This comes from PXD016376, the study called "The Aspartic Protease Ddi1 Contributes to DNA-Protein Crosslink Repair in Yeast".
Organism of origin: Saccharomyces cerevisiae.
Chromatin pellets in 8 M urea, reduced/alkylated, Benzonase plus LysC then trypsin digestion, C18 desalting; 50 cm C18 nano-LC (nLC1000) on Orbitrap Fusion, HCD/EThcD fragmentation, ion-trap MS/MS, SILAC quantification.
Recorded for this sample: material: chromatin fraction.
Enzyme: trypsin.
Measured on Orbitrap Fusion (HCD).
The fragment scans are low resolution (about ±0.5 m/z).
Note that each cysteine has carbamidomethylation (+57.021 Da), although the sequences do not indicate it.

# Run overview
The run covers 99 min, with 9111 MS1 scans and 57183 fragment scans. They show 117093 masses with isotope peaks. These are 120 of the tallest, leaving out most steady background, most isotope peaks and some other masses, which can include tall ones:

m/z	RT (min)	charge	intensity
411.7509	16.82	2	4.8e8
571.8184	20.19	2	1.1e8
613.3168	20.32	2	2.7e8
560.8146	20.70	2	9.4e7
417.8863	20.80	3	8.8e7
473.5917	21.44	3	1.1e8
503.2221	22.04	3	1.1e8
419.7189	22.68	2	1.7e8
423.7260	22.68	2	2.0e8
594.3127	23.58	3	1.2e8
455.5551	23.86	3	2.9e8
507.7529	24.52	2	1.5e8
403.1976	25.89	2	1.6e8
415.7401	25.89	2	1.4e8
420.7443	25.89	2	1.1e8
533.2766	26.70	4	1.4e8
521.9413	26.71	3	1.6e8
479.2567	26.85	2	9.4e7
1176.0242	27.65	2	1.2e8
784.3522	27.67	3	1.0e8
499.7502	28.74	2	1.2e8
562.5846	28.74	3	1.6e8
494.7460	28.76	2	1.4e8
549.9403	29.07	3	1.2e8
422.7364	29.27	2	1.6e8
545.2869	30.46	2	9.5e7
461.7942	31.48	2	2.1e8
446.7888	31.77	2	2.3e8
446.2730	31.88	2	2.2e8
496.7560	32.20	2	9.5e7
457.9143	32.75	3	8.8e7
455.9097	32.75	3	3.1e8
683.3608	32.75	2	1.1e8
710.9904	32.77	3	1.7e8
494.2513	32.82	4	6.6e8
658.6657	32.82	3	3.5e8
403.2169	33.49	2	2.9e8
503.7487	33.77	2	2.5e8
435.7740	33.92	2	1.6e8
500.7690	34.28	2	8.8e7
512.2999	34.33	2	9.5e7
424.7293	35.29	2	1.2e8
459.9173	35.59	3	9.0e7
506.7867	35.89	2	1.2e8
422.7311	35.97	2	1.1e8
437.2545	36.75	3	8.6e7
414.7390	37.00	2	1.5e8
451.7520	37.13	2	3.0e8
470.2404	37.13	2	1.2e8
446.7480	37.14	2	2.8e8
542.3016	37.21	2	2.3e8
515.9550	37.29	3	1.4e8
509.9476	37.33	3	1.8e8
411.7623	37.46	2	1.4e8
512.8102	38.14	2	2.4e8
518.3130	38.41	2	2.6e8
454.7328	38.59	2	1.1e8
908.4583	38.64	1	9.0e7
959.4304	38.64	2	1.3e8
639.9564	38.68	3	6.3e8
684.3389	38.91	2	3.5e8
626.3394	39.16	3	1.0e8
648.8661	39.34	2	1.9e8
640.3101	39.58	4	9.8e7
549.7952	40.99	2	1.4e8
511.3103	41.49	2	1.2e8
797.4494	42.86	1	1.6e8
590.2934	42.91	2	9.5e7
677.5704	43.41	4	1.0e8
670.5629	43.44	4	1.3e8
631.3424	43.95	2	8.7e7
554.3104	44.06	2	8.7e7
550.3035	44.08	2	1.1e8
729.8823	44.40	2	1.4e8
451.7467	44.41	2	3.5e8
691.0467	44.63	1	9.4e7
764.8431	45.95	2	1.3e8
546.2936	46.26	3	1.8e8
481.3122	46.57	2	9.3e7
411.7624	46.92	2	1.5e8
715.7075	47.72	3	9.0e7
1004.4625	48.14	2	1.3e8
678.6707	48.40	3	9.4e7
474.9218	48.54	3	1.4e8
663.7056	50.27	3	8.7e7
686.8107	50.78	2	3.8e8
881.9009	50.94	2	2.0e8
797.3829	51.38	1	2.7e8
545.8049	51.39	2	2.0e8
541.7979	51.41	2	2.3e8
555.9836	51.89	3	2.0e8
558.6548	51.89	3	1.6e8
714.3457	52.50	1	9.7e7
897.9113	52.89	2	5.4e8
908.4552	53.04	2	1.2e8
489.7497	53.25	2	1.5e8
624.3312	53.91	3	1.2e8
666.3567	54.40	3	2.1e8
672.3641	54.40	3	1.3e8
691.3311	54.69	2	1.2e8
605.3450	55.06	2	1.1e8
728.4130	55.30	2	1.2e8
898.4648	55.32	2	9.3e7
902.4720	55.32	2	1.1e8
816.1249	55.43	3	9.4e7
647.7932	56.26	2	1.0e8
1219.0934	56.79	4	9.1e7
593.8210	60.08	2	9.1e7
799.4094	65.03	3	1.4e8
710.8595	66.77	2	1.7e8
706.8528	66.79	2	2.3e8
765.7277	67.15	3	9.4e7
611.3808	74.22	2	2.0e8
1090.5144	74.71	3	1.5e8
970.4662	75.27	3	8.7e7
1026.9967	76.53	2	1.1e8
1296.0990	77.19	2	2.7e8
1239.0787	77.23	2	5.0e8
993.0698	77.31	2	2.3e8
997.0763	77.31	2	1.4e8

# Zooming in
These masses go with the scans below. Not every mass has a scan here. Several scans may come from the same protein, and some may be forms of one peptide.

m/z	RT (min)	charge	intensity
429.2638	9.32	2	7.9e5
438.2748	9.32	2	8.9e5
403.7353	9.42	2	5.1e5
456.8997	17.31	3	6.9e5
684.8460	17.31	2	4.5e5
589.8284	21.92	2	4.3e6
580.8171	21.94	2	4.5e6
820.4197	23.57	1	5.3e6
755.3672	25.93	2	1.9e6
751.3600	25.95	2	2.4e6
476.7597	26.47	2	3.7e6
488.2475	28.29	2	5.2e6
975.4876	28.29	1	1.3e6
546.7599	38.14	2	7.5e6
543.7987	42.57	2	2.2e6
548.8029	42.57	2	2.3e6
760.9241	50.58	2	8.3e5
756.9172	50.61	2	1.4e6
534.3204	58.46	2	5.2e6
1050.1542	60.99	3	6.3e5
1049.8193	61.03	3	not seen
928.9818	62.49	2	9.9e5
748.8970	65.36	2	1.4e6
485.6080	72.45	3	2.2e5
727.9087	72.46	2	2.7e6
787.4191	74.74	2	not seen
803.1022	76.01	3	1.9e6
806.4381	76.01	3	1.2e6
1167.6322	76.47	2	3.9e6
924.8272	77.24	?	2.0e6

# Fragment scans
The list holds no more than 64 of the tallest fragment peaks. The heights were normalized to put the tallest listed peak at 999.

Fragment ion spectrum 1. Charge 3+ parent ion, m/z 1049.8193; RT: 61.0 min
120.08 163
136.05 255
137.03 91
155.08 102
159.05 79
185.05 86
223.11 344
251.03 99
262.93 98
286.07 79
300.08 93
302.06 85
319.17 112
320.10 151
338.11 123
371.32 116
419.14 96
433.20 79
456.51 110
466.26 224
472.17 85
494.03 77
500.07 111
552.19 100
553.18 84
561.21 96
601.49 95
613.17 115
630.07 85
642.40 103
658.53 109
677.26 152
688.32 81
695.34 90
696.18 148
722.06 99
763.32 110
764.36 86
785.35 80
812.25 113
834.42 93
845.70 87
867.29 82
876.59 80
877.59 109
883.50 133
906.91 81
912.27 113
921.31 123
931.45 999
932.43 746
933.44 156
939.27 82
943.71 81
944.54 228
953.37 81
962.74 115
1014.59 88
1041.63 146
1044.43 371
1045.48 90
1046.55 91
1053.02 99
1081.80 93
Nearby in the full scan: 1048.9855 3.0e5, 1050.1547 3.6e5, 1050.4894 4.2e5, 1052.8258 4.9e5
Peak assignments:
ion	m/z
y(3)	319.17
y(5)	561.21
y(8)	834.42
y(9)	931.45
y(9) 2+	466.26
b(2)	251.03
b(3)	338.11
b(5)	552.19
b(3)-H2O	320.10
a(2)	223.11
y(7) or b(7)	763.32
b(10) or y(10)	1044.43
F immonium	120.08
Y immonium	136.05
y(9) 13C	932.43
Likeliest peptide: SYSVDPNSGHAIYVFDSTYLPASDEIGDK (prob. 0.90)

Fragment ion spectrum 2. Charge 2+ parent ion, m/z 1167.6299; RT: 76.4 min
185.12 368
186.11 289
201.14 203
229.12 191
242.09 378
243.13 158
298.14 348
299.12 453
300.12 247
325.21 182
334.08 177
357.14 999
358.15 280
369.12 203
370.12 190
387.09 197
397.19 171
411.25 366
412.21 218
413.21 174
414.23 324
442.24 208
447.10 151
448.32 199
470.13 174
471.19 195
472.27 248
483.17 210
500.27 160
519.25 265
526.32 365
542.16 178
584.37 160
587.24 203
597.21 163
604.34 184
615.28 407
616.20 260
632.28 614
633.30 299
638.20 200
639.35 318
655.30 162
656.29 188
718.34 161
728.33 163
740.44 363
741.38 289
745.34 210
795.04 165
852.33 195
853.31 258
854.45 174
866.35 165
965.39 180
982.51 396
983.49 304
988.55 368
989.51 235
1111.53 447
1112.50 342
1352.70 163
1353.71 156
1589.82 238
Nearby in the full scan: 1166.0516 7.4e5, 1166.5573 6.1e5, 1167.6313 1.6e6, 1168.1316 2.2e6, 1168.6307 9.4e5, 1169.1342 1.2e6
Peak assignments:
ion	m/z
y(1)	185.12
y(2)	298.14
y(3)	411.25
y(4)	526.32
y(5)	639.35
y(6)	740.44
y(8)	982.51
y(9)	1111.53
y(12)	1352.70
b(2)	242.09
b(3)	357.14
b(4)	470.13
b(5)	584.37
b(6)	655.30
b(6)-NH3	638.20
b(8)-NH3	866.35
b(9)-NH3	965.39
a(4)	442.24
b(3) 13C	358.15
y(8) 13C	983.49
y(9) 13C	1112.50
y(12) 13C	1353.71
Likeliest peptide: IQDINANNVGALEELTLDILR[+10.0083] (prob. 0.99)

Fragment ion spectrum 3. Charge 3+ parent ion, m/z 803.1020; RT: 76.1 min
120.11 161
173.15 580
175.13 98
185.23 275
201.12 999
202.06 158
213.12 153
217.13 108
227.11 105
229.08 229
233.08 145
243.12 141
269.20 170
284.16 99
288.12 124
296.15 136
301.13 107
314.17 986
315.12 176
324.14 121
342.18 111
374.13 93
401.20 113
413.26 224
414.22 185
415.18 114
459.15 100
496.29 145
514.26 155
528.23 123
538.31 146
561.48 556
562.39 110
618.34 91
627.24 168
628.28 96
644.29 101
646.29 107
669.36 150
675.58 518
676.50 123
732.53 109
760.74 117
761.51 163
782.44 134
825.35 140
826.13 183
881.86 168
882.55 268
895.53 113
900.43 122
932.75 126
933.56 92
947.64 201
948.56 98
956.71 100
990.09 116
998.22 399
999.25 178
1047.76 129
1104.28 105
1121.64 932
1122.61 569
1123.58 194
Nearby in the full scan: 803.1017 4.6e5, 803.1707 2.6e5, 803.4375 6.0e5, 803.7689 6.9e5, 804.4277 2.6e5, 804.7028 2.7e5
Peak assignments:
ion	m/z
y(1)	175.13
y(2)	288.12
y(3)	401.20
y(4)	538.31
y(5)	669.36
y(6)	782.44
y(7)	895.53
y(9)	1121.64
y(9) 2+	561.48
y(11) 2+	675.58
y(12) 2+	732.53
y(14) 2+	825.35
y(15) 2+	881.86
y(16) 2+	947.64
y(17) 2+	998.22
y(18) 2+	1047.76
y(19) 2+	1104.28
b(2)	201.12
b(3)	314.17
b(4)	413.26
b(5)	514.26
b(12) 2+	644.29
b(3)-H2O	296.15
b(5)-H2O	496.29
a(2)	173.15
b(6)-H2O or y(10) 2+	627.24
y(9) 13C	1122.61
Likeliest peptide: SILVTMLEGNPMPELLMHIIR (prob. 0.99)

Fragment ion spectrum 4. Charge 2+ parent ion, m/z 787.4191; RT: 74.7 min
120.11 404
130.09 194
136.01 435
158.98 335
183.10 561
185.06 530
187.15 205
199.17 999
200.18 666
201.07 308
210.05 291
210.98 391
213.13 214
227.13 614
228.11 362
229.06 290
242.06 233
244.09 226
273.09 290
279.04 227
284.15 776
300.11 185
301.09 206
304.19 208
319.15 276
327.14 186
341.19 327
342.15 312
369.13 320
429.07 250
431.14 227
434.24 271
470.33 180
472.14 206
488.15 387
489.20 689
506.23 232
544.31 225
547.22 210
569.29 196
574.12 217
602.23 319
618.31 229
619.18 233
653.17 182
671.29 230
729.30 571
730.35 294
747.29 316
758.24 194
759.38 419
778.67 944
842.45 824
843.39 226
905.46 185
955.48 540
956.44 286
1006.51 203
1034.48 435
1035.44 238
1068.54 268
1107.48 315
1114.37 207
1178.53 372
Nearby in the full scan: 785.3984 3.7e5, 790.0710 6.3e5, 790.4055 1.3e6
Peak assignments:
ion	m/z
y(1)	185.06
y(2)	300.11
y(3)	431.14
y(4)	544.31
y(6)	729.30
y(7)	842.45
y(8)	955.48
y(9)	1068.54
b(4)	506.23
b(5)	619.18
b(2)-H2O	210.05
b(2)-NH3	210.98
b(4)-H2O	488.15
b(4)-NH3	489.20
b(5)-NH3	602.23
precursor-H2O 2+	778.67
Y immonium	136.01
y(6) 13C	730.35
y(7) 13C	843.39
y(8) 13C	956.44
Likeliest peptide: QVYDLLINALMDR[+10.0083] (prob. 0.99)

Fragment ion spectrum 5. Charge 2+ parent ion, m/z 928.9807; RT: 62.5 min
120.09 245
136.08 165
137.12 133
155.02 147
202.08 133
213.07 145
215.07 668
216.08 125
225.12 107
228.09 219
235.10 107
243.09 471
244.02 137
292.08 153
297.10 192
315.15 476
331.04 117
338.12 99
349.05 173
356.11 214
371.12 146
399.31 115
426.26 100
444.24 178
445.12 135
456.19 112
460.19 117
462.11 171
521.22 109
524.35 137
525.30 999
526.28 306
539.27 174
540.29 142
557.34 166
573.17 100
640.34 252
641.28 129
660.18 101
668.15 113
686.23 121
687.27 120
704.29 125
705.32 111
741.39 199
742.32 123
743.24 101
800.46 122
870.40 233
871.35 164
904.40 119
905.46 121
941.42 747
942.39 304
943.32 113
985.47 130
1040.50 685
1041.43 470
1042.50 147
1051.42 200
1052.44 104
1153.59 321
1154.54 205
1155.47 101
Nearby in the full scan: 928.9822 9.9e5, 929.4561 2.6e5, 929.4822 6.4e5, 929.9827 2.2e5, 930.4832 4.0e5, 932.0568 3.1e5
Peak assignments:
ion	m/z
y(1)	155.02
y(2)	315.15
y(4)	525.30
y(5)	640.34
y(6)	741.39
y(7)	870.40
y(8)	941.42
y(9)	1040.50
y(10)	1153.59
b(2)	243.09
b(3)	356.11
b(5)	557.34
b(6)	704.29
y(2)-H2O	297.10
b(2)-H2O	225.12
b(3)-H2O	338.12
b(5)-H2O	539.27
b(7)-NH3	800.46
a(2)	215.07
F immonium	120.09
y(4) 13C	526.28
y(5) 13C	641.28
y(6) 13C	742.32
y(7) 13C	871.35
y(8) 13C	942.39
y(9) 13C	1041.43
y(10) 13C	1154.54
Likeliest peptide: EIINSFIVAETDPICK[+8.0142] (prob. 0.99)

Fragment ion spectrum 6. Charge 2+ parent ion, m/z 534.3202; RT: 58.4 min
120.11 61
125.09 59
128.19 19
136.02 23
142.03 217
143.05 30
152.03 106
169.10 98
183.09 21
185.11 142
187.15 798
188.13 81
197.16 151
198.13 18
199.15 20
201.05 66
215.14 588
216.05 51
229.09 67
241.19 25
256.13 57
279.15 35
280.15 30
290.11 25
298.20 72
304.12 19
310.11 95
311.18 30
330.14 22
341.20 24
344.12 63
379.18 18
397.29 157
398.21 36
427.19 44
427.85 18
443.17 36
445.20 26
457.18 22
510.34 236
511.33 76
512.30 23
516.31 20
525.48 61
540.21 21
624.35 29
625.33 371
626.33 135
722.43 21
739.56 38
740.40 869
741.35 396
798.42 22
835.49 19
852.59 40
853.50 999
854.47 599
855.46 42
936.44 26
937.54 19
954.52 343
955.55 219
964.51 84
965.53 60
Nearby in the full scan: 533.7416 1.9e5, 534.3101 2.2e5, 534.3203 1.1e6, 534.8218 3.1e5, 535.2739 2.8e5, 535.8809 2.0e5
Peak assignments:
ion	m/z
y(1)	185.11
y(2)	298.20
y(3)	397.29
y(4)	510.34
y(5)	625.33
y(6)	740.40
y(7)	853.50
y(8)	954.52
b(2)	215.14
b(4)	443.17
y(6)-H2O	722.43
y(7)-H2O	835.49
y(8)-H2O	936.44
b(2)-H2O	197.16
b(3)-H2O	310.11
b(5)-H2O	540.21
a(2)	187.15
precursor-H2O 2+	525.48
y(3) 13C	398.21
y(4) 13C	511.33
y(5) 13C	626.33
y(6) 13C	741.35
y(7) 13C	854.47
y(8) 13C	955.55
Likeliest peptide: LTIDDIVLR[+10.0083] (prob. 0.99)

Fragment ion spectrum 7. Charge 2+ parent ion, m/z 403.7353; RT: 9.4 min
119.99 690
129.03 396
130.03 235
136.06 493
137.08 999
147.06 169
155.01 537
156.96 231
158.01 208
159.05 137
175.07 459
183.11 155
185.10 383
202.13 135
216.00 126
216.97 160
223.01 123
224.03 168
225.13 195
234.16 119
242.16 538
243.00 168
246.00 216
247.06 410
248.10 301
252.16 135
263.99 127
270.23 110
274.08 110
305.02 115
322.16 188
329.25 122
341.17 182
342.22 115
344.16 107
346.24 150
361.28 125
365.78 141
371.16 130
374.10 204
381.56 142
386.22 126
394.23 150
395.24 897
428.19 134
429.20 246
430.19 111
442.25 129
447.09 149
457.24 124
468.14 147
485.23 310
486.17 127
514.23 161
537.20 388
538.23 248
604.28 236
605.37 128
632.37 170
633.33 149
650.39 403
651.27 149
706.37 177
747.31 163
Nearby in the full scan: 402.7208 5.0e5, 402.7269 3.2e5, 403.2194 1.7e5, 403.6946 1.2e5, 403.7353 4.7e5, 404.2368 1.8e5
Peak assignments: none
Likeliest peptide: unidentified

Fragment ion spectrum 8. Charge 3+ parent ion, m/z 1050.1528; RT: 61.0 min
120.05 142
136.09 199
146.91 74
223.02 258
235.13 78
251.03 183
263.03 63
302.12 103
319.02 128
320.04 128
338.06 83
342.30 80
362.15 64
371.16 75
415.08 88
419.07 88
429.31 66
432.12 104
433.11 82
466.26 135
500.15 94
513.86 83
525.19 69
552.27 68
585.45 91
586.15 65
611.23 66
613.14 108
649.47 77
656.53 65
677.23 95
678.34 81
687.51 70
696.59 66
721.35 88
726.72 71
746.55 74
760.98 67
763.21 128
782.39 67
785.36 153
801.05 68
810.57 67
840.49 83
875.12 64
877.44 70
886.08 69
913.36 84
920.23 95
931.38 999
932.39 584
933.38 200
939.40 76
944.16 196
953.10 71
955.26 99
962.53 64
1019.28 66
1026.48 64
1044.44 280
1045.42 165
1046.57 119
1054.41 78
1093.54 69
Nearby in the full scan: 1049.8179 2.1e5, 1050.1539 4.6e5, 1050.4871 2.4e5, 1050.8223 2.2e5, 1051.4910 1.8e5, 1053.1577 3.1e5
Peak assignments:
ion	m/z
y(1)	146.91
y(3)	319.02
y(4)	432.12
y(9)	931.38
y(9) 2+	466.26
y(10)	1044.44
b(2)	251.03
b(3)	338.06
b(5)	552.27
b(17) 2+	920.23
y(3)-NH3	302.12
y(4)-NH3	415.08
y(9)-H2O	913.36
b(3)-H2O	320.04
b(4)-H2O	419.07
a(2)	223.02
b(7) or y(7)	763.21
F immonium	120.05
Y immonium	136.09
y(9) 13C	932.39
y(10) 13C	1045.42
Likeliest peptide: SYSVDPNSGHAIYVFDSTYLPASDEIGDK with an M+1 precursor (prob. 0.80) or SYSVDPN[+0.9840]SGHAIYVFDSTYLPASDEIGDK (prob. 0.10)

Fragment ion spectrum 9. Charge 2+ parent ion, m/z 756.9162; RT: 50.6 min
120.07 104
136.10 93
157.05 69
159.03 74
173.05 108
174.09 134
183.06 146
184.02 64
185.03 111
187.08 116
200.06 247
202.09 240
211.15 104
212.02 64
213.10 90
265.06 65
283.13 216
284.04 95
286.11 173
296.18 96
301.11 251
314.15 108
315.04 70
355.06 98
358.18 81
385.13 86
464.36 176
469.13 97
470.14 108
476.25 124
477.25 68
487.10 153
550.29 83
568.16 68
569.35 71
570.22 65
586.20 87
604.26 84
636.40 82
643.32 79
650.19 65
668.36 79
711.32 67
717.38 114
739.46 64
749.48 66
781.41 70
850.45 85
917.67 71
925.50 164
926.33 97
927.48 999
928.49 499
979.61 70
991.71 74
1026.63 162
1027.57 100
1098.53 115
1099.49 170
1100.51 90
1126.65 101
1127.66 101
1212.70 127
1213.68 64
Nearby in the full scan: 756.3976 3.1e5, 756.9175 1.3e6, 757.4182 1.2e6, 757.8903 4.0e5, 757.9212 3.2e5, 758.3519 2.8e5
Peak assignments:
ion	m/z
y(4)	476.25
y(5)	604.26
y(6)	717.38
y(8)	927.48
y(8) 2+	464.36
y(9)	1026.63
y(11)	1212.70
b(2)	202.09
b(3)	301.11
b(4)	358.18
b(5)	487.10
b(6)	586.20
b(2)-NH3	185.03
b(3)-H2O	283.13
b(5)-H2O	469.13
b(5)-NH3	470.14
b(6)-H2O	568.16
a(2)	174.09
y(8) 13C	928.49
y(9) 13C	1027.57
y(11) 13C	1213.68
Likeliest peptide: NSVGEVPILQSEIK (prob. 0.99)

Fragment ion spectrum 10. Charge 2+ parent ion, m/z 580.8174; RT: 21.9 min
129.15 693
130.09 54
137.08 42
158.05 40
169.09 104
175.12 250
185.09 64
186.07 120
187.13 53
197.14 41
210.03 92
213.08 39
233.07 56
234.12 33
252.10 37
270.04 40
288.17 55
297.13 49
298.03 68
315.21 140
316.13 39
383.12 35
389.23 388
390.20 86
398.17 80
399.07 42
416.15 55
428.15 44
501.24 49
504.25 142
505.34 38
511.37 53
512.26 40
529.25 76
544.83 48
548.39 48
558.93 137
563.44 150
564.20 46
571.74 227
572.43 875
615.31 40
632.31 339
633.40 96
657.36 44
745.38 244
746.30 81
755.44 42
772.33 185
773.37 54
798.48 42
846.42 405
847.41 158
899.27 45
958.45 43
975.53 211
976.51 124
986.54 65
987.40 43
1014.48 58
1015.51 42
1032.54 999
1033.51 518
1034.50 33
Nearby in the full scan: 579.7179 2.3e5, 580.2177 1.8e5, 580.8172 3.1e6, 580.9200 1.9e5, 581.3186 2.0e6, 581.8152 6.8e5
Peak assignments:
ion	m/z
y(1)	175.12
y(2)	288.17
y(3)	389.23
y(4)	504.25
y(5)	632.31
y(6)	745.38
y(7)	846.42
y(8)	975.53
y(9)	1032.54
b(2)	186.07
b(3)	315.21
b(4)	416.15
b(5)	529.25
b(6)	657.36
b(7)	772.33
b(9)	986.54
y(5)-NH3	615.31
y(9)-H2O	1014.48
b(2)-NH3	169.09
b(3)-H2O	297.13
b(3)-NH3	298.03
b(4)-H2O	398.17
b(5)-H2O	511.37
a(5)	501.24
precursor-H2O 2+	571.74
y(3) 13C	390.20
y(4) 13C	505.34
y(5) 13C	633.40
y(6) 13C	746.30
b(7) 13C	773.37
y(7) 13C	847.41
y(8) 13C	976.51
b(9) 13C	987.40
y(9) 13C	1033.51
Likeliest peptide: KGETLQDTIR (prob. 0.99)

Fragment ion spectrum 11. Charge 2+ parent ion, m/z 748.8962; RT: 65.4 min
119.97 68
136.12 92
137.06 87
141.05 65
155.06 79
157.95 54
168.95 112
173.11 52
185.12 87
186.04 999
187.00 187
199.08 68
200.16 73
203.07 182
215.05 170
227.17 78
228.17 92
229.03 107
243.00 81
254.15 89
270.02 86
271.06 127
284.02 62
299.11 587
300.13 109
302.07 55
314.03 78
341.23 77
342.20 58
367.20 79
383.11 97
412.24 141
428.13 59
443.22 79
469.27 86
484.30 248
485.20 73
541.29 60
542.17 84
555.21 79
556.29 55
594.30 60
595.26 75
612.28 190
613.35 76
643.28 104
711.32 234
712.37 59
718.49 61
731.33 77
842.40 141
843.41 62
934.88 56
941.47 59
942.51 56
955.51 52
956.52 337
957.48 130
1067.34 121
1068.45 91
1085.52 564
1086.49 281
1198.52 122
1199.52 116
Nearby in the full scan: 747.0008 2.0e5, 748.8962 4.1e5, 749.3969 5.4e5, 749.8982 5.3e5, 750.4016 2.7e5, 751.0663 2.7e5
Peak assignments:
ion	m/z
y(1)	155.06
y(2)	270.02
y(3)	383.11
y(4)	484.30
y(5)	612.28
y(6)	711.32
y(7)	842.40
y(8)	956.52
y(9)	1085.52
y(10)	1198.52
b(2)	186.04
b(3)	299.11
b(4)	412.24
b(5)	541.29
y(5)-H2O	594.30
y(5)-NH3	595.26
b(2)-NH3	168.95
a(2)	157.95
a(3)	271.06
y(4) 13C	485.20
y(5) 13C	613.35
y(6) 13C	712.37
y(7) 13C	843.41
y(8) 13C	957.48
y(9) 13C	1086.49
y(10) 13C	1199.52
Likeliest peptide: ANILENMVQTLDK[+8.0142] (prob. 0.99)

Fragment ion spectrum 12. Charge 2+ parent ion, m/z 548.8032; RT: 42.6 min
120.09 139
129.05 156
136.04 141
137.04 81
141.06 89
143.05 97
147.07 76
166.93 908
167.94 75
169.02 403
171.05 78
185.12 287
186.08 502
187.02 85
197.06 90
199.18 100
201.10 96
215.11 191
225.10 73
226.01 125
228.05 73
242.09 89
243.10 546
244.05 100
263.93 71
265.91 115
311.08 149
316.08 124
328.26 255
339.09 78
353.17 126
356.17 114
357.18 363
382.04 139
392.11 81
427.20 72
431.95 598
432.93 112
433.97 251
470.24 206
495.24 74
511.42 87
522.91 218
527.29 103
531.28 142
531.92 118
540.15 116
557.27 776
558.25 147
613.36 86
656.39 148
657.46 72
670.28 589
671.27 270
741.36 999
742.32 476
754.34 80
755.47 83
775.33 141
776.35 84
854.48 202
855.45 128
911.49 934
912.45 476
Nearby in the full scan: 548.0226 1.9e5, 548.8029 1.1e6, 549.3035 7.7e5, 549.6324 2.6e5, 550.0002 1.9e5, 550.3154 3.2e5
Peak assignments:
ion	m/z
y(1)	185.12
y(3)	357.18
y(4)	470.24
y(5)	557.27
y(6)	670.28
y(7)	741.36
y(8)	854.48
y(9)	911.49
b(2)	186.08
b(3)	243.10
b(4)	356.17
b(5)	427.20
b(2)-NH3	169.02
b(3)-H2O	225.10
b(3)-NH3	226.01
a(3)	215.11
a(4)	328.26
y(5) 13C	558.25
y(6) 13C	671.27
y(7) 13C	742.32
y(8) 13C	855.45
Likeliest peptide: GQGLALSLGDR[+10.0083] (prob. 0.99)

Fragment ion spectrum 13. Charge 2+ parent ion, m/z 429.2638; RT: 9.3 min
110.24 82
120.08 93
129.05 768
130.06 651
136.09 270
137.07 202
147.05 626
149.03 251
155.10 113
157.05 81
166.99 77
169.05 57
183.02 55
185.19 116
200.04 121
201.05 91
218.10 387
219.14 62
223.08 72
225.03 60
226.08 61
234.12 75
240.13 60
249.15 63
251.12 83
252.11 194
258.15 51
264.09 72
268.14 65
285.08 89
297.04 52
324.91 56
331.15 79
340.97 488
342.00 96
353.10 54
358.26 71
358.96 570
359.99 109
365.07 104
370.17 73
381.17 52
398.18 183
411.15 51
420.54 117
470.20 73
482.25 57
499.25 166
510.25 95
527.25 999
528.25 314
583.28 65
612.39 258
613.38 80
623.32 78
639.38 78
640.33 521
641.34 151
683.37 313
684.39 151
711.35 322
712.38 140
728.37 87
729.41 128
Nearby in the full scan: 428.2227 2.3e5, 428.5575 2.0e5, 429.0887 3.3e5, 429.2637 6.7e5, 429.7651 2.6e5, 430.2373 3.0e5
Peak assignments:
ion	m/z
y(1)	147.05
y(2)	218.10
y(3)	331.15
b(2)	285.08
b(3)	398.18
b(4)	527.25
b(5)	640.33
b(6)	711.35
y(2)-H2O	200.04
b(2)-NH3	268.14
b(3)-NH3	381.17
b(4)-NH3	510.25
b(5)-NH3	623.32
a(1)	129.05
a(3)	370.17
a(4)	499.25
b(4) 13C	528.25
b(5) 13C	641.34
b(6) 13C	712.38
Likeliest peptide: RQIEIAK (prob. 0.99)

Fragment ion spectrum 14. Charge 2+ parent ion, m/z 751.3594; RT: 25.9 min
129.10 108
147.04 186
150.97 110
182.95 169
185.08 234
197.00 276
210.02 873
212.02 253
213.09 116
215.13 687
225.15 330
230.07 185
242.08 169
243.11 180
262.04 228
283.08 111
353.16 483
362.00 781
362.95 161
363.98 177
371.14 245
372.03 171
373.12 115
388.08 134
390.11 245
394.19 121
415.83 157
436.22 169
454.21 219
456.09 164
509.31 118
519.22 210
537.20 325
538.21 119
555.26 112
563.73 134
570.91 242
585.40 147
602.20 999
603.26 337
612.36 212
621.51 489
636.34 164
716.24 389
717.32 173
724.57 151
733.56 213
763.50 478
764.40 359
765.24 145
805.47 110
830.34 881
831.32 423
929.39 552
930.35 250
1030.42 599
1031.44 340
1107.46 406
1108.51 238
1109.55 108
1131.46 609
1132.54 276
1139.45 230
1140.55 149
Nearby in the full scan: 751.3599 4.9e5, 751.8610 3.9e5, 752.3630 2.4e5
Peak assignments:
ion	m/z
y(1)	147.04
y(2)	262.04
y(3)	390.11
y(5)	602.20
y(6)	716.24
y(7)	830.34
y(7) 2+	415.83
y(8)	929.39
y(9)	1030.42
y(10)	1131.46
b(2)	243.11
b(3)	371.14
y(1)-H2O	129.10
b(2)-H2O	225.15
b(3)-H2O	353.16
b(4)-H2O	454.21
b(5)-H2O	555.26
a(2)	215.13
y(5) 13C	603.26
y(6) 13C	717.32
y(7) 13C	831.32
y(8) 13C	930.35
y(9) 13C	1031.44
y(10) 13C	1132.54
Likeliest peptide: ELQTTVNNPDQDK (prob. 0.99)

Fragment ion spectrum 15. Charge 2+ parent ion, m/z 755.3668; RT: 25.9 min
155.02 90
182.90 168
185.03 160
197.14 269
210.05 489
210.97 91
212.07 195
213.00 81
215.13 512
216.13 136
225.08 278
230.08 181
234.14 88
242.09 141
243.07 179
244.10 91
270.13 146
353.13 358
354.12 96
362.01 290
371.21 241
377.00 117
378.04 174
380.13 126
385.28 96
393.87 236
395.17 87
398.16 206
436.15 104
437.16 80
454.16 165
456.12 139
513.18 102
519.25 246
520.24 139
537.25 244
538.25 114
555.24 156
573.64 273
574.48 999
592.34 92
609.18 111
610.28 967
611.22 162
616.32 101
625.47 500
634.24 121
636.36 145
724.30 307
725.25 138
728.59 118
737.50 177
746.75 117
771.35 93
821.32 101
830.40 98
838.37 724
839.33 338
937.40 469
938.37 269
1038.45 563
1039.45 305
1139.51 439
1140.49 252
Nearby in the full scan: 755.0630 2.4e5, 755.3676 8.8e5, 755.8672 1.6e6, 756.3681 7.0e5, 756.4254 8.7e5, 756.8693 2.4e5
Relative to scan 14, the neutral mass is about 8.01 Da heavier. The peaks in common include scan 14's b(2) and b(3). Moved by the same mass: that scan's y(1) to 155.02, y(2) to 270.13, y(3) to 398.16, y(5) to 610.28, y(6) to 724.30.
Peak assignments:
ion	m/z
y(1)	155.02
y(2)	270.13
y(3)	398.16
y(4)	513.18
y(5)	610.28
y(6)	724.30
y(7)	838.37
y(8)	937.40
y(9)	1038.45
y(10)	1139.51
y(11) 2+	634.24
b(2)	243.07
b(3)	371.21
y(3)-H2O	380.13
y(7)-NH3	821.32
y(11)-H2O 2+	625.47
b(2)-H2O	225.08
b(3)-H2O	353.13
b(4)-H2O	454.16
b(5)-H2O	555.24
a(2)	215.13
y(5) 13C	611.22
y(6) 13C	725.25
y(7) 13C	839.33
y(8) 13C	938.37
y(9) 13C	1039.45
y(10) 13C	1140.49
Likeliest peptide: ELQTTVNNPDQDK[+8.0142] (prob. 0.99)

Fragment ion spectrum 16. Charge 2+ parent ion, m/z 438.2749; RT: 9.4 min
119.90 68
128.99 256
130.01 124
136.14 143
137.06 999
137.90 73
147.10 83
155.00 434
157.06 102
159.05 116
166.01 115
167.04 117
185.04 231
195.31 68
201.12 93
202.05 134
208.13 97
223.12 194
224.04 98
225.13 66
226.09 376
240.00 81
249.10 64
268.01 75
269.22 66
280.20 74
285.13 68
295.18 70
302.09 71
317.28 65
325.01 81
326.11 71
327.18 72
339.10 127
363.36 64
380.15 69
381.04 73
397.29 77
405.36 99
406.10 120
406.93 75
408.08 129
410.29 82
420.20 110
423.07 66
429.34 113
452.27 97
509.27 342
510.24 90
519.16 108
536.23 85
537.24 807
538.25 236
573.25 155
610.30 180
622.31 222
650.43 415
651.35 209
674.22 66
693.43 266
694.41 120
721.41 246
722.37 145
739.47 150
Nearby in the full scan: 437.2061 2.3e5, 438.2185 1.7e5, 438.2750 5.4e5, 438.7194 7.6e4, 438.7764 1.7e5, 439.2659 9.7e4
Peak assignments:
ion	m/z
y(1)	155.00
y(2)	226.09
y(3)	339.10
b(2)	295.18
b(3)	408.08
b(4)	537.24
b(5)	650.43
b(6)	721.41
y(1)-H2O	137.06
y(2)-H2O	208.13
b(4)-H2O	519.16
a(3)	380.15
precursor-H2O 2+	429.34
b(4) 13C	538.25
b(5) 13C	651.35
b(6) 13C	722.37
Likeliest peptide: R[+10.0083]QIEIAK[+8.0142] (prob. 0.99)

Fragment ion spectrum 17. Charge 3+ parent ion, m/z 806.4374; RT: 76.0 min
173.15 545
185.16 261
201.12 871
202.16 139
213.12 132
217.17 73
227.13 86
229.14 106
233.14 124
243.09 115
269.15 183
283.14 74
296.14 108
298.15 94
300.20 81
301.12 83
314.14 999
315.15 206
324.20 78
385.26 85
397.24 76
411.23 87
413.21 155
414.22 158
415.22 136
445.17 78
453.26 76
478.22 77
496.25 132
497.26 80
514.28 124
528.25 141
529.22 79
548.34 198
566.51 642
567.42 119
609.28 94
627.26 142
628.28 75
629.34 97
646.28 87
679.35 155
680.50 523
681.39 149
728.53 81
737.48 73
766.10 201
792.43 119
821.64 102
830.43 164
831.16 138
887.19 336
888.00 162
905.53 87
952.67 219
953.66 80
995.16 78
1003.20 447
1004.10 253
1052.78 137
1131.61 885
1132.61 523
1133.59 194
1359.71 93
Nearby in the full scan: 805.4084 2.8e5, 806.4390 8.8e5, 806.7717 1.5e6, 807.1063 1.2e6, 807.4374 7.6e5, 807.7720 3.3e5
Against scan 3, this peptide measures about 10.01 Da heavier. Recurring here: scan 3's b(2), b(3), b(4) and b(5). Shifted by that mass: that scan's y(1) to 185.16, y(2) to 298.15, y(3) to 411.23, y(4) to 548.34, y(5) to 679.35.
Peak assignments:
ion	m/z
y(1)	185.16
y(2)	298.15
y(3)	411.23
y(4)	548.34
y(5)	679.35
y(6)	792.43
y(6) 2+	397.24
y(7)	905.53
y(7) 2+	453.26
y(9)	1131.61
y(9) 2+	566.51
y(11)	1359.71
y(11) 2+	680.50
y(12) 2+	737.48
y(13) 2+	766.10
y(14) 2+	830.43
y(15) 2+	887.19
y(16) 2+	952.67
y(17) 2+	1003.20
y(18) 2+	1052.78
b(2)	201.12
b(3)	314.14
b(4)	413.21
b(5)	514.28
y(12)-H2O 2+	728.53
b(3)-H2O	296.14
b(5)-H2O	496.25
b(6)-H2O	627.26
b(18)-H2O 2+	995.16
a(2)	173.15
a(4)	385.26
b(6)-H2O 13C	628.28
y(9) 13C	1132.61
Likeliest peptide: SILVTMLEGNPMPELLMHIIR[+10.0083] (prob. 0.99)

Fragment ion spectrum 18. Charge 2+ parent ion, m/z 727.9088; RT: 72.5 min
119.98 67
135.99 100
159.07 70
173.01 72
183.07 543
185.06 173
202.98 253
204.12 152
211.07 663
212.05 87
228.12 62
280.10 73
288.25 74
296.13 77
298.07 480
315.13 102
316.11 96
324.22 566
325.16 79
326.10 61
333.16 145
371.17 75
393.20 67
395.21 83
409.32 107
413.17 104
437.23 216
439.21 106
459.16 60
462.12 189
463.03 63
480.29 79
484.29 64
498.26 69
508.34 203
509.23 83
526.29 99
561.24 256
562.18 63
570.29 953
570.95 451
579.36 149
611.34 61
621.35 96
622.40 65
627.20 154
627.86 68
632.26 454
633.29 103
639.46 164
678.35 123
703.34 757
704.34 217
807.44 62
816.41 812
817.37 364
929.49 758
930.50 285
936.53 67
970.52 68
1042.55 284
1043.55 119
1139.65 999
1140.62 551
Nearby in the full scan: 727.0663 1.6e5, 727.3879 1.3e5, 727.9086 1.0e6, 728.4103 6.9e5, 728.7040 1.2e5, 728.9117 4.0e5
Peak assignments:
ion	m/z
y(2)	204.12
y(3)	333.16
y(4)	462.12
y(5)	561.24
y(6)	632.26
y(7)	703.34
y(8)	816.41
y(9)	929.49
y(10)	1042.55
y(11)	1139.65
y(11) 2+	570.29
b(2)	202.98
b(4)	413.17
b(5)	526.29
b(6)	639.46
y(3)-H2O	315.13
b(2)-H2O	185.06
b(3)-H2O	298.07
b(4)-H2O	395.21
b(5)-H2O	508.34
b(6)-H2O	621.35
a(3)	288.25
a(5)	498.26
a(6)	611.34
y(4) 13C	463.03
b(5)-H2O 13C	509.23
y(5) 13C	562.18
y(6) 13C	633.29
y(7) 13C	704.34
y(8) 13C	817.37
y(9) 13C	930.50
y(10) 13C	1043.55
y(11) 13C	1140.62
Likeliest peptide: DSLPLLLAAVEEGK (prob. 0.99)

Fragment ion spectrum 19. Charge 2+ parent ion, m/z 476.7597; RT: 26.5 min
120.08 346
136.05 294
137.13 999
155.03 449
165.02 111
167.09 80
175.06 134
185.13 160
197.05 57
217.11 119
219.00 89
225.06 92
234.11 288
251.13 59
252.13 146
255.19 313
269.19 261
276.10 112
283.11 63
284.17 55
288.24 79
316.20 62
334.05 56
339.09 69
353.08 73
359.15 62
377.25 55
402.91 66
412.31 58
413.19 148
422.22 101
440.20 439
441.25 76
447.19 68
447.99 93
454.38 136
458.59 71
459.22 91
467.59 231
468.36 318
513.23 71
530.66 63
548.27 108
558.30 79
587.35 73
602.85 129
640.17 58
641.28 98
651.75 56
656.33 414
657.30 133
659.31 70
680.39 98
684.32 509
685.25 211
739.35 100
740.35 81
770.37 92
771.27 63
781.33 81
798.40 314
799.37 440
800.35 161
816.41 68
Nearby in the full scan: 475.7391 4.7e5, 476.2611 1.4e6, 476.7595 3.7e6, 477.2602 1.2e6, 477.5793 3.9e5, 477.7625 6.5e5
Peak assignments:
ion	m/z
y(1)	155.03
y(2)	269.19
y(4)	513.23
b(2)	353.08
b(3)	440.20
b(5)	684.32
b(6)	798.40
y(1)-H2O	137.13
y(2)-H2O	251.13
y(2)-NH3	252.13
b(3)-H2O	422.22
b(6)-NH3	781.33
a(3)	412.31
a(6)	770.37
precursor-H2O 2+	467.59
F immonium	120.08
b(3) 13C	441.25
b(5) 13C	685.25
Likeliest peptide: R[+10.0083]WSPFNK[+8.0142] (prob. 0.98)

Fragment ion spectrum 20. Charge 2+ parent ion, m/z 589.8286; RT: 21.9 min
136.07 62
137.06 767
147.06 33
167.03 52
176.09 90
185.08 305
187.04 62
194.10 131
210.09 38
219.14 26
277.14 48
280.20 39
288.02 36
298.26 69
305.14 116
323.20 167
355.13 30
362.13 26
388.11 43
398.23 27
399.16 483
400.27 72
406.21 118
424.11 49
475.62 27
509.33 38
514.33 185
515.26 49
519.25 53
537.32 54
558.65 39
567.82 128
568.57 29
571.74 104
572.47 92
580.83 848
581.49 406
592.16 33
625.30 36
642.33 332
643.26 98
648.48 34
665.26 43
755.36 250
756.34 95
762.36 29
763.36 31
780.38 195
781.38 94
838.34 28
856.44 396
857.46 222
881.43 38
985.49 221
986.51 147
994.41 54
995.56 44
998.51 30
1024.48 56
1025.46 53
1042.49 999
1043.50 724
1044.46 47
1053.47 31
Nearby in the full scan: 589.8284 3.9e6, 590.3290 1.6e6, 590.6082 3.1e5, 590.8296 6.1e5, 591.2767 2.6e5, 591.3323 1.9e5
Peak assignments:
ion	m/z
y(1)	185.08
y(2)	298.26
y(3)	399.16
y(4)	514.33
y(5)	642.33
y(6)	755.36
y(7)	856.44
y(8)	985.49
y(9)	1042.49
b(2)	194.10
b(3)	323.20
b(4)	424.11
b(5)	537.32
b(6)	665.26
b(7)	780.38
b(8)	881.43
b(9)	994.41
y(1)-H2O	167.03
y(2)-H2O	280.20
y(5)-NH3	625.30
y(7)-H2O	838.34
y(9)-H2O	1024.48
b(2)-H2O	176.09
b(3)-H2O	305.14
b(4)-H2O	406.21
b(5)-H2O	519.25
b(7)-H2O	762.36
b(7)-NH3	763.36
a(5)	509.33
precursor-H2O 2+	580.83
y(3) 13C	400.27
y(4) 13C	515.26
y(5) 13C	643.26
y(6) 13C	756.34
b(7) 13C	781.38
y(7) 13C	857.46
y(8) 13C	986.51
y(9) 13C	1043.50
Likeliest peptide: K[+8.0142]GETLQDTIR[+10.0083] (prob. 0.99)

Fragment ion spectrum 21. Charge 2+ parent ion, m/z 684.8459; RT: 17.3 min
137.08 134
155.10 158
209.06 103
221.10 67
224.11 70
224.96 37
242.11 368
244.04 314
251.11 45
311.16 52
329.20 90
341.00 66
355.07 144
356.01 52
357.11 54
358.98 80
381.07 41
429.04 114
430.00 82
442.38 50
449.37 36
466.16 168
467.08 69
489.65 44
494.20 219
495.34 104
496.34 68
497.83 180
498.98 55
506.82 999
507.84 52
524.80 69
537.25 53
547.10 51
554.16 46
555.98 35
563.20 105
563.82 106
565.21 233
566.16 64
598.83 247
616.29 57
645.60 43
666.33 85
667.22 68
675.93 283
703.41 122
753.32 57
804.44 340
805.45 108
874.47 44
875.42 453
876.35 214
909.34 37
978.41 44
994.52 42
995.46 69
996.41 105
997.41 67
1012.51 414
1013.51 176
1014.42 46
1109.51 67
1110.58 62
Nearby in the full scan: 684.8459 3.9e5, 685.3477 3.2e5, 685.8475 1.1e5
Peak assignments:
ion	m/z
y(1)	155.10
y(2)	242.11
y(3)	355.07
y(4)	442.38
y(6)	616.29
y(7)	703.41
y(8)	804.44
y(9)	875.42
y(10)	1012.51
y(10) 2+	506.82
y(11) 2+	563.20
y(12) 2+	598.83
b(3)	244.04
b(4)	357.11
b(5)	494.20
b(6)	565.21
b(7)	666.33
b(8)	753.32
b(11)	1014.42
y(1)-H2O	137.08
y(2)-H2O	224.11
y(10)-H2O	994.52
y(10)-NH3	995.46
y(10)-H2O 2+	497.83
b(10)-H2O	909.34
b(11)-H2O	996.41
b(12)-H2O	1109.51
a(4)	329.20
a(5)	466.16
a(6)	537.25
precursor-H2O 2+	675.93
b(6) 13C	566.16
y(8) 13C	805.45
y(9) 13C	876.35
b(11)-H2O 13C	997.41
y(10) 13C	1013.51
Likeliest peptide: GDAIHATSSSSISK[+8.0142] (prob. 0.99)

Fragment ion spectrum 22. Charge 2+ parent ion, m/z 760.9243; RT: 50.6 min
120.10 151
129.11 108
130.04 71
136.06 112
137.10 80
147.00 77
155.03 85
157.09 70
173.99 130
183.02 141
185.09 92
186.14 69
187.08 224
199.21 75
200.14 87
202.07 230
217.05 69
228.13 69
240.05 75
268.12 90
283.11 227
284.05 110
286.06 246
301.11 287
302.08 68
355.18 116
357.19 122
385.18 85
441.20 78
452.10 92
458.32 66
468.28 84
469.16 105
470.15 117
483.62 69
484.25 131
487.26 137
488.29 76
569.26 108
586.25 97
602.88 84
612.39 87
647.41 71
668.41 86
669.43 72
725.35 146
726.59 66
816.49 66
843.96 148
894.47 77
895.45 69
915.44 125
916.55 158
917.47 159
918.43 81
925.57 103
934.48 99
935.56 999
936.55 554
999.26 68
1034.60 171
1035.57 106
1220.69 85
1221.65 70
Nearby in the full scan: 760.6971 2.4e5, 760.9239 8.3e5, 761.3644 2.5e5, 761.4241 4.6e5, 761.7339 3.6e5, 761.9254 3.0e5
Relative to scan 9, this peptide measures about 8.02 Da heavier. Recurring here: that scan's b(2), b(3), b(5) and b(6). Moved by the same mass, divided by the ion's charge: scan 9's y(4) to 484.25, y(5) to 612.39, y(6) to 725.35, y(8) to 935.56, y(8) 2+ to 468.28.
Peak assignments:
ion	m/z
y(1)	155.03
y(2)	268.12
y(4)	484.25
y(5)	612.39
y(6)	725.35
y(8)	935.56
y(8) 2+	468.28
y(9)	1034.60
y(11)	1220.69
b(2)	202.07
b(3)	301.11
b(5)	487.26
b(6)	586.25
b(2)-NH3	185.09
b(3)-H2O	283.11
b(5)-H2O	469.16
b(5)-NH3	470.15
b(6)-NH3	569.26
a(2)	173.99
y(8) 13C	936.55
y(9) 13C	1035.57
y(11) 13C	1221.65
Likeliest peptide: NSVGEVPILQSEIK[+8.0142] (prob. 0.99)

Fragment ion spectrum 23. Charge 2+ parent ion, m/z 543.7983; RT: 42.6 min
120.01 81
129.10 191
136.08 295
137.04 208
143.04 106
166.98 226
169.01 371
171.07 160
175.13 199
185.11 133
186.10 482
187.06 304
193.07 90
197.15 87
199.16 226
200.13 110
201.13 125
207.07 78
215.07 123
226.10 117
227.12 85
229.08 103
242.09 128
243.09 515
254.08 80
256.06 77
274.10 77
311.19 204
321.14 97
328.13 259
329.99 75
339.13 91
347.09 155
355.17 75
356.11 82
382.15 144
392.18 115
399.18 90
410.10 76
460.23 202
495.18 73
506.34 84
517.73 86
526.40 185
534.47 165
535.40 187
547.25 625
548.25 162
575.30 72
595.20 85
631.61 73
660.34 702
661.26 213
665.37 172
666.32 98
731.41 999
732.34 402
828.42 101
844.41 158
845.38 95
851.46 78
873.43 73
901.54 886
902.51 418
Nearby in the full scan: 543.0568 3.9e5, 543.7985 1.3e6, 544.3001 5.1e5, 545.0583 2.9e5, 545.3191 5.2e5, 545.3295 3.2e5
Against scan 12, this peptide measures about 10.01 Da lighter. Shared peaks include scan 12's b(2), b(3) and b(4). Shifted by that mass: scan 12's y(1) to 175.13, y(3) to 347.09, y(4) to 460.23, y(5) to 547.25, y(6) to 660.34.
Peak assignments:
ion	m/z
y(1)	175.13
y(3)	347.09
y(4)	460.23
y(5)	547.25
y(5) 2+	274.10
y(6)	660.34
y(7)	731.41
y(8)	844.41
y(9)	901.54
b(2)	186.10
b(3)	243.09
b(4)	356.11
y(3)-NH3	329.99
b(2)-NH3	169.01
b(3)-NH3	226.10
b(4)-NH3	339.13
b(5)-NH3	410.10
a(3)	215.07
a(4)	328.13
y(5) 13C	548.25
y(6) 13C	661.26
y(7) 13C	732.34
y(8) 13C	845.38
y(9) 13C	902.51
Likeliest peptide: GQGLALSLGDR (prob. 0.99)

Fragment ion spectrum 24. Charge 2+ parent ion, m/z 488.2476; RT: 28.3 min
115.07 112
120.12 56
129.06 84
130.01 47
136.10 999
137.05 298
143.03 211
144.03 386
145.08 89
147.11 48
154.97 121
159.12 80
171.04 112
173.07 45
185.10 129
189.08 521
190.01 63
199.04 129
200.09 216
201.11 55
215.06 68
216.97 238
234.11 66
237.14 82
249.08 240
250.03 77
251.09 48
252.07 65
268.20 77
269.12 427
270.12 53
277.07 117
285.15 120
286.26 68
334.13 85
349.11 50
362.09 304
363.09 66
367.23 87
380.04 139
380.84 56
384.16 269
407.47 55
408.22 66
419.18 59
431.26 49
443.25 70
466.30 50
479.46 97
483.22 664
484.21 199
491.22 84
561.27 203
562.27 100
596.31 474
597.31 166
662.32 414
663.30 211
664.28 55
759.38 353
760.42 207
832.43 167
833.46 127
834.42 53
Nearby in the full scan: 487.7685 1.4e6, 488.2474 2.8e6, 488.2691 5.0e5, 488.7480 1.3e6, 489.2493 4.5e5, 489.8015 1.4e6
Peak assignments:
ion	m/z
y(1)	154.97
y(2)	269.12
y(3)	384.16
y(4)	483.22
y(5)	596.31
y(6)	759.38
b(2)	216.97
b(3)	380.04
y(2)-NH3	252.07
y(3)-NH3	367.23
b(2)-H2O	199.04
b(3)-H2O	362.09
a(2)	189.08
precursor-H2O 2+	479.46
Y immonium	136.10
y(4) 13C	484.21
y(5) 13C	597.31
y(6) 13C	760.42
Likeliest peptide: DTYIVDNK[+8.0142] (prob. 0.99)

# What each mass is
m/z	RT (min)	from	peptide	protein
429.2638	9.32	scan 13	RQIEIAK	SEC26
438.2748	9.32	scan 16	R[+10.0083]QIEIAK[+8.0142]	SEC26
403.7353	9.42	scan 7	unlabelled	-
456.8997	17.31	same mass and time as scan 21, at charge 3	GDAIHATSSSSISK[+8.0142]	SEC26
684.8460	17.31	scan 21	GDAIHATSSSSISK[+8.0142]	SEC26
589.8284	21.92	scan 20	K[+8.0142]GETLQDTIR[+10.0083]	URA2
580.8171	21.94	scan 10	KGETLQDTIR	URA2
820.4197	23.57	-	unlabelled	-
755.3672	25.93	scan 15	ELQTTVNNPDQDK[+8.0142]	SEC26
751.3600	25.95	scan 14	ELQTTVNNPDQDK	SEC26
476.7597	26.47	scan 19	R[+10.0083]WSPFNK[+8.0142]	URA2
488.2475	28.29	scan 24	DTYIVDNK[+8.0142]	URA2
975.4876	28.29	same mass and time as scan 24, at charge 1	DTYIVDNK[+8.0142]	URA2
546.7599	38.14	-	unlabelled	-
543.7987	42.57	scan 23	GQGLALSLGDR	SEC26
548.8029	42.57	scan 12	GQGLALSLGDR[+10.0083]	SEC26
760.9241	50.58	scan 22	NSVGEVPILQSEIK[+8.0142]	SEC26
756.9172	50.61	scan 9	NSVGEVPILQSEIK	SEC26
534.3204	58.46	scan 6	LTIDDIVLR[+10.0083]	URA2
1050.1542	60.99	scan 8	SYSVDPNSGHAIYVFDSTYLPASDEIGDK with an M+1 precursor (uncertain)	ECM25
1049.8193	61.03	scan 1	SYSVDPNSGHAIYVFDSTYLPASDEIGDK	ECM25
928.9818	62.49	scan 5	EIINSFIVAETDPICK[+8.0142]	SEC26
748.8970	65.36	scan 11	ANILENMVQTLDK[+8.0142]	SEC26
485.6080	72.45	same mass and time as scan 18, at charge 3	DSLPLLLAAVEEGK	URA2
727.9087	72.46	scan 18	DSLPLLLAAVEEGK	URA2
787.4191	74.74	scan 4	QVYDLLINALMDR[+10.0083]	ECM25
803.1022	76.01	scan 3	SILVTMLEGNPMPELLMHIIR	SEC26
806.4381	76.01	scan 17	SILVTMLEGNPMPELLMHIIR[+10.0083]	SEC26
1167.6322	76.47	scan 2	IQDINANNVGALEELTLDILR[+10.0083]	SEC26
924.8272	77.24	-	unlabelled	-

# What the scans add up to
- Scans 1, 4 and 8: 2 peptides of Protein ECM25 (ECM25, P32525). These scans cover residues 13-54 of its 599 residues.
- Scans 2, 3, 5, 9, 11, 12, 13, 14, 15, 16, 17, 21, 22 and 23: 9 peptides of Coatomer subunit beta (SEC26, P41810). These scans cover residues 46-66, 177-192, 308-328, 364-376, 437-449, 482-495, 660-666, 716-729 and 947-957 of its 973 residues.
- Scans 6, 10, 18, 19, 20 and 24: 5 peptides of Multifunctional protein URA2 (URA2, P07259). These scans cover residues 1742-1764, 1795-1801, 1990-1999 and 2151-2158 of its 2214 residues.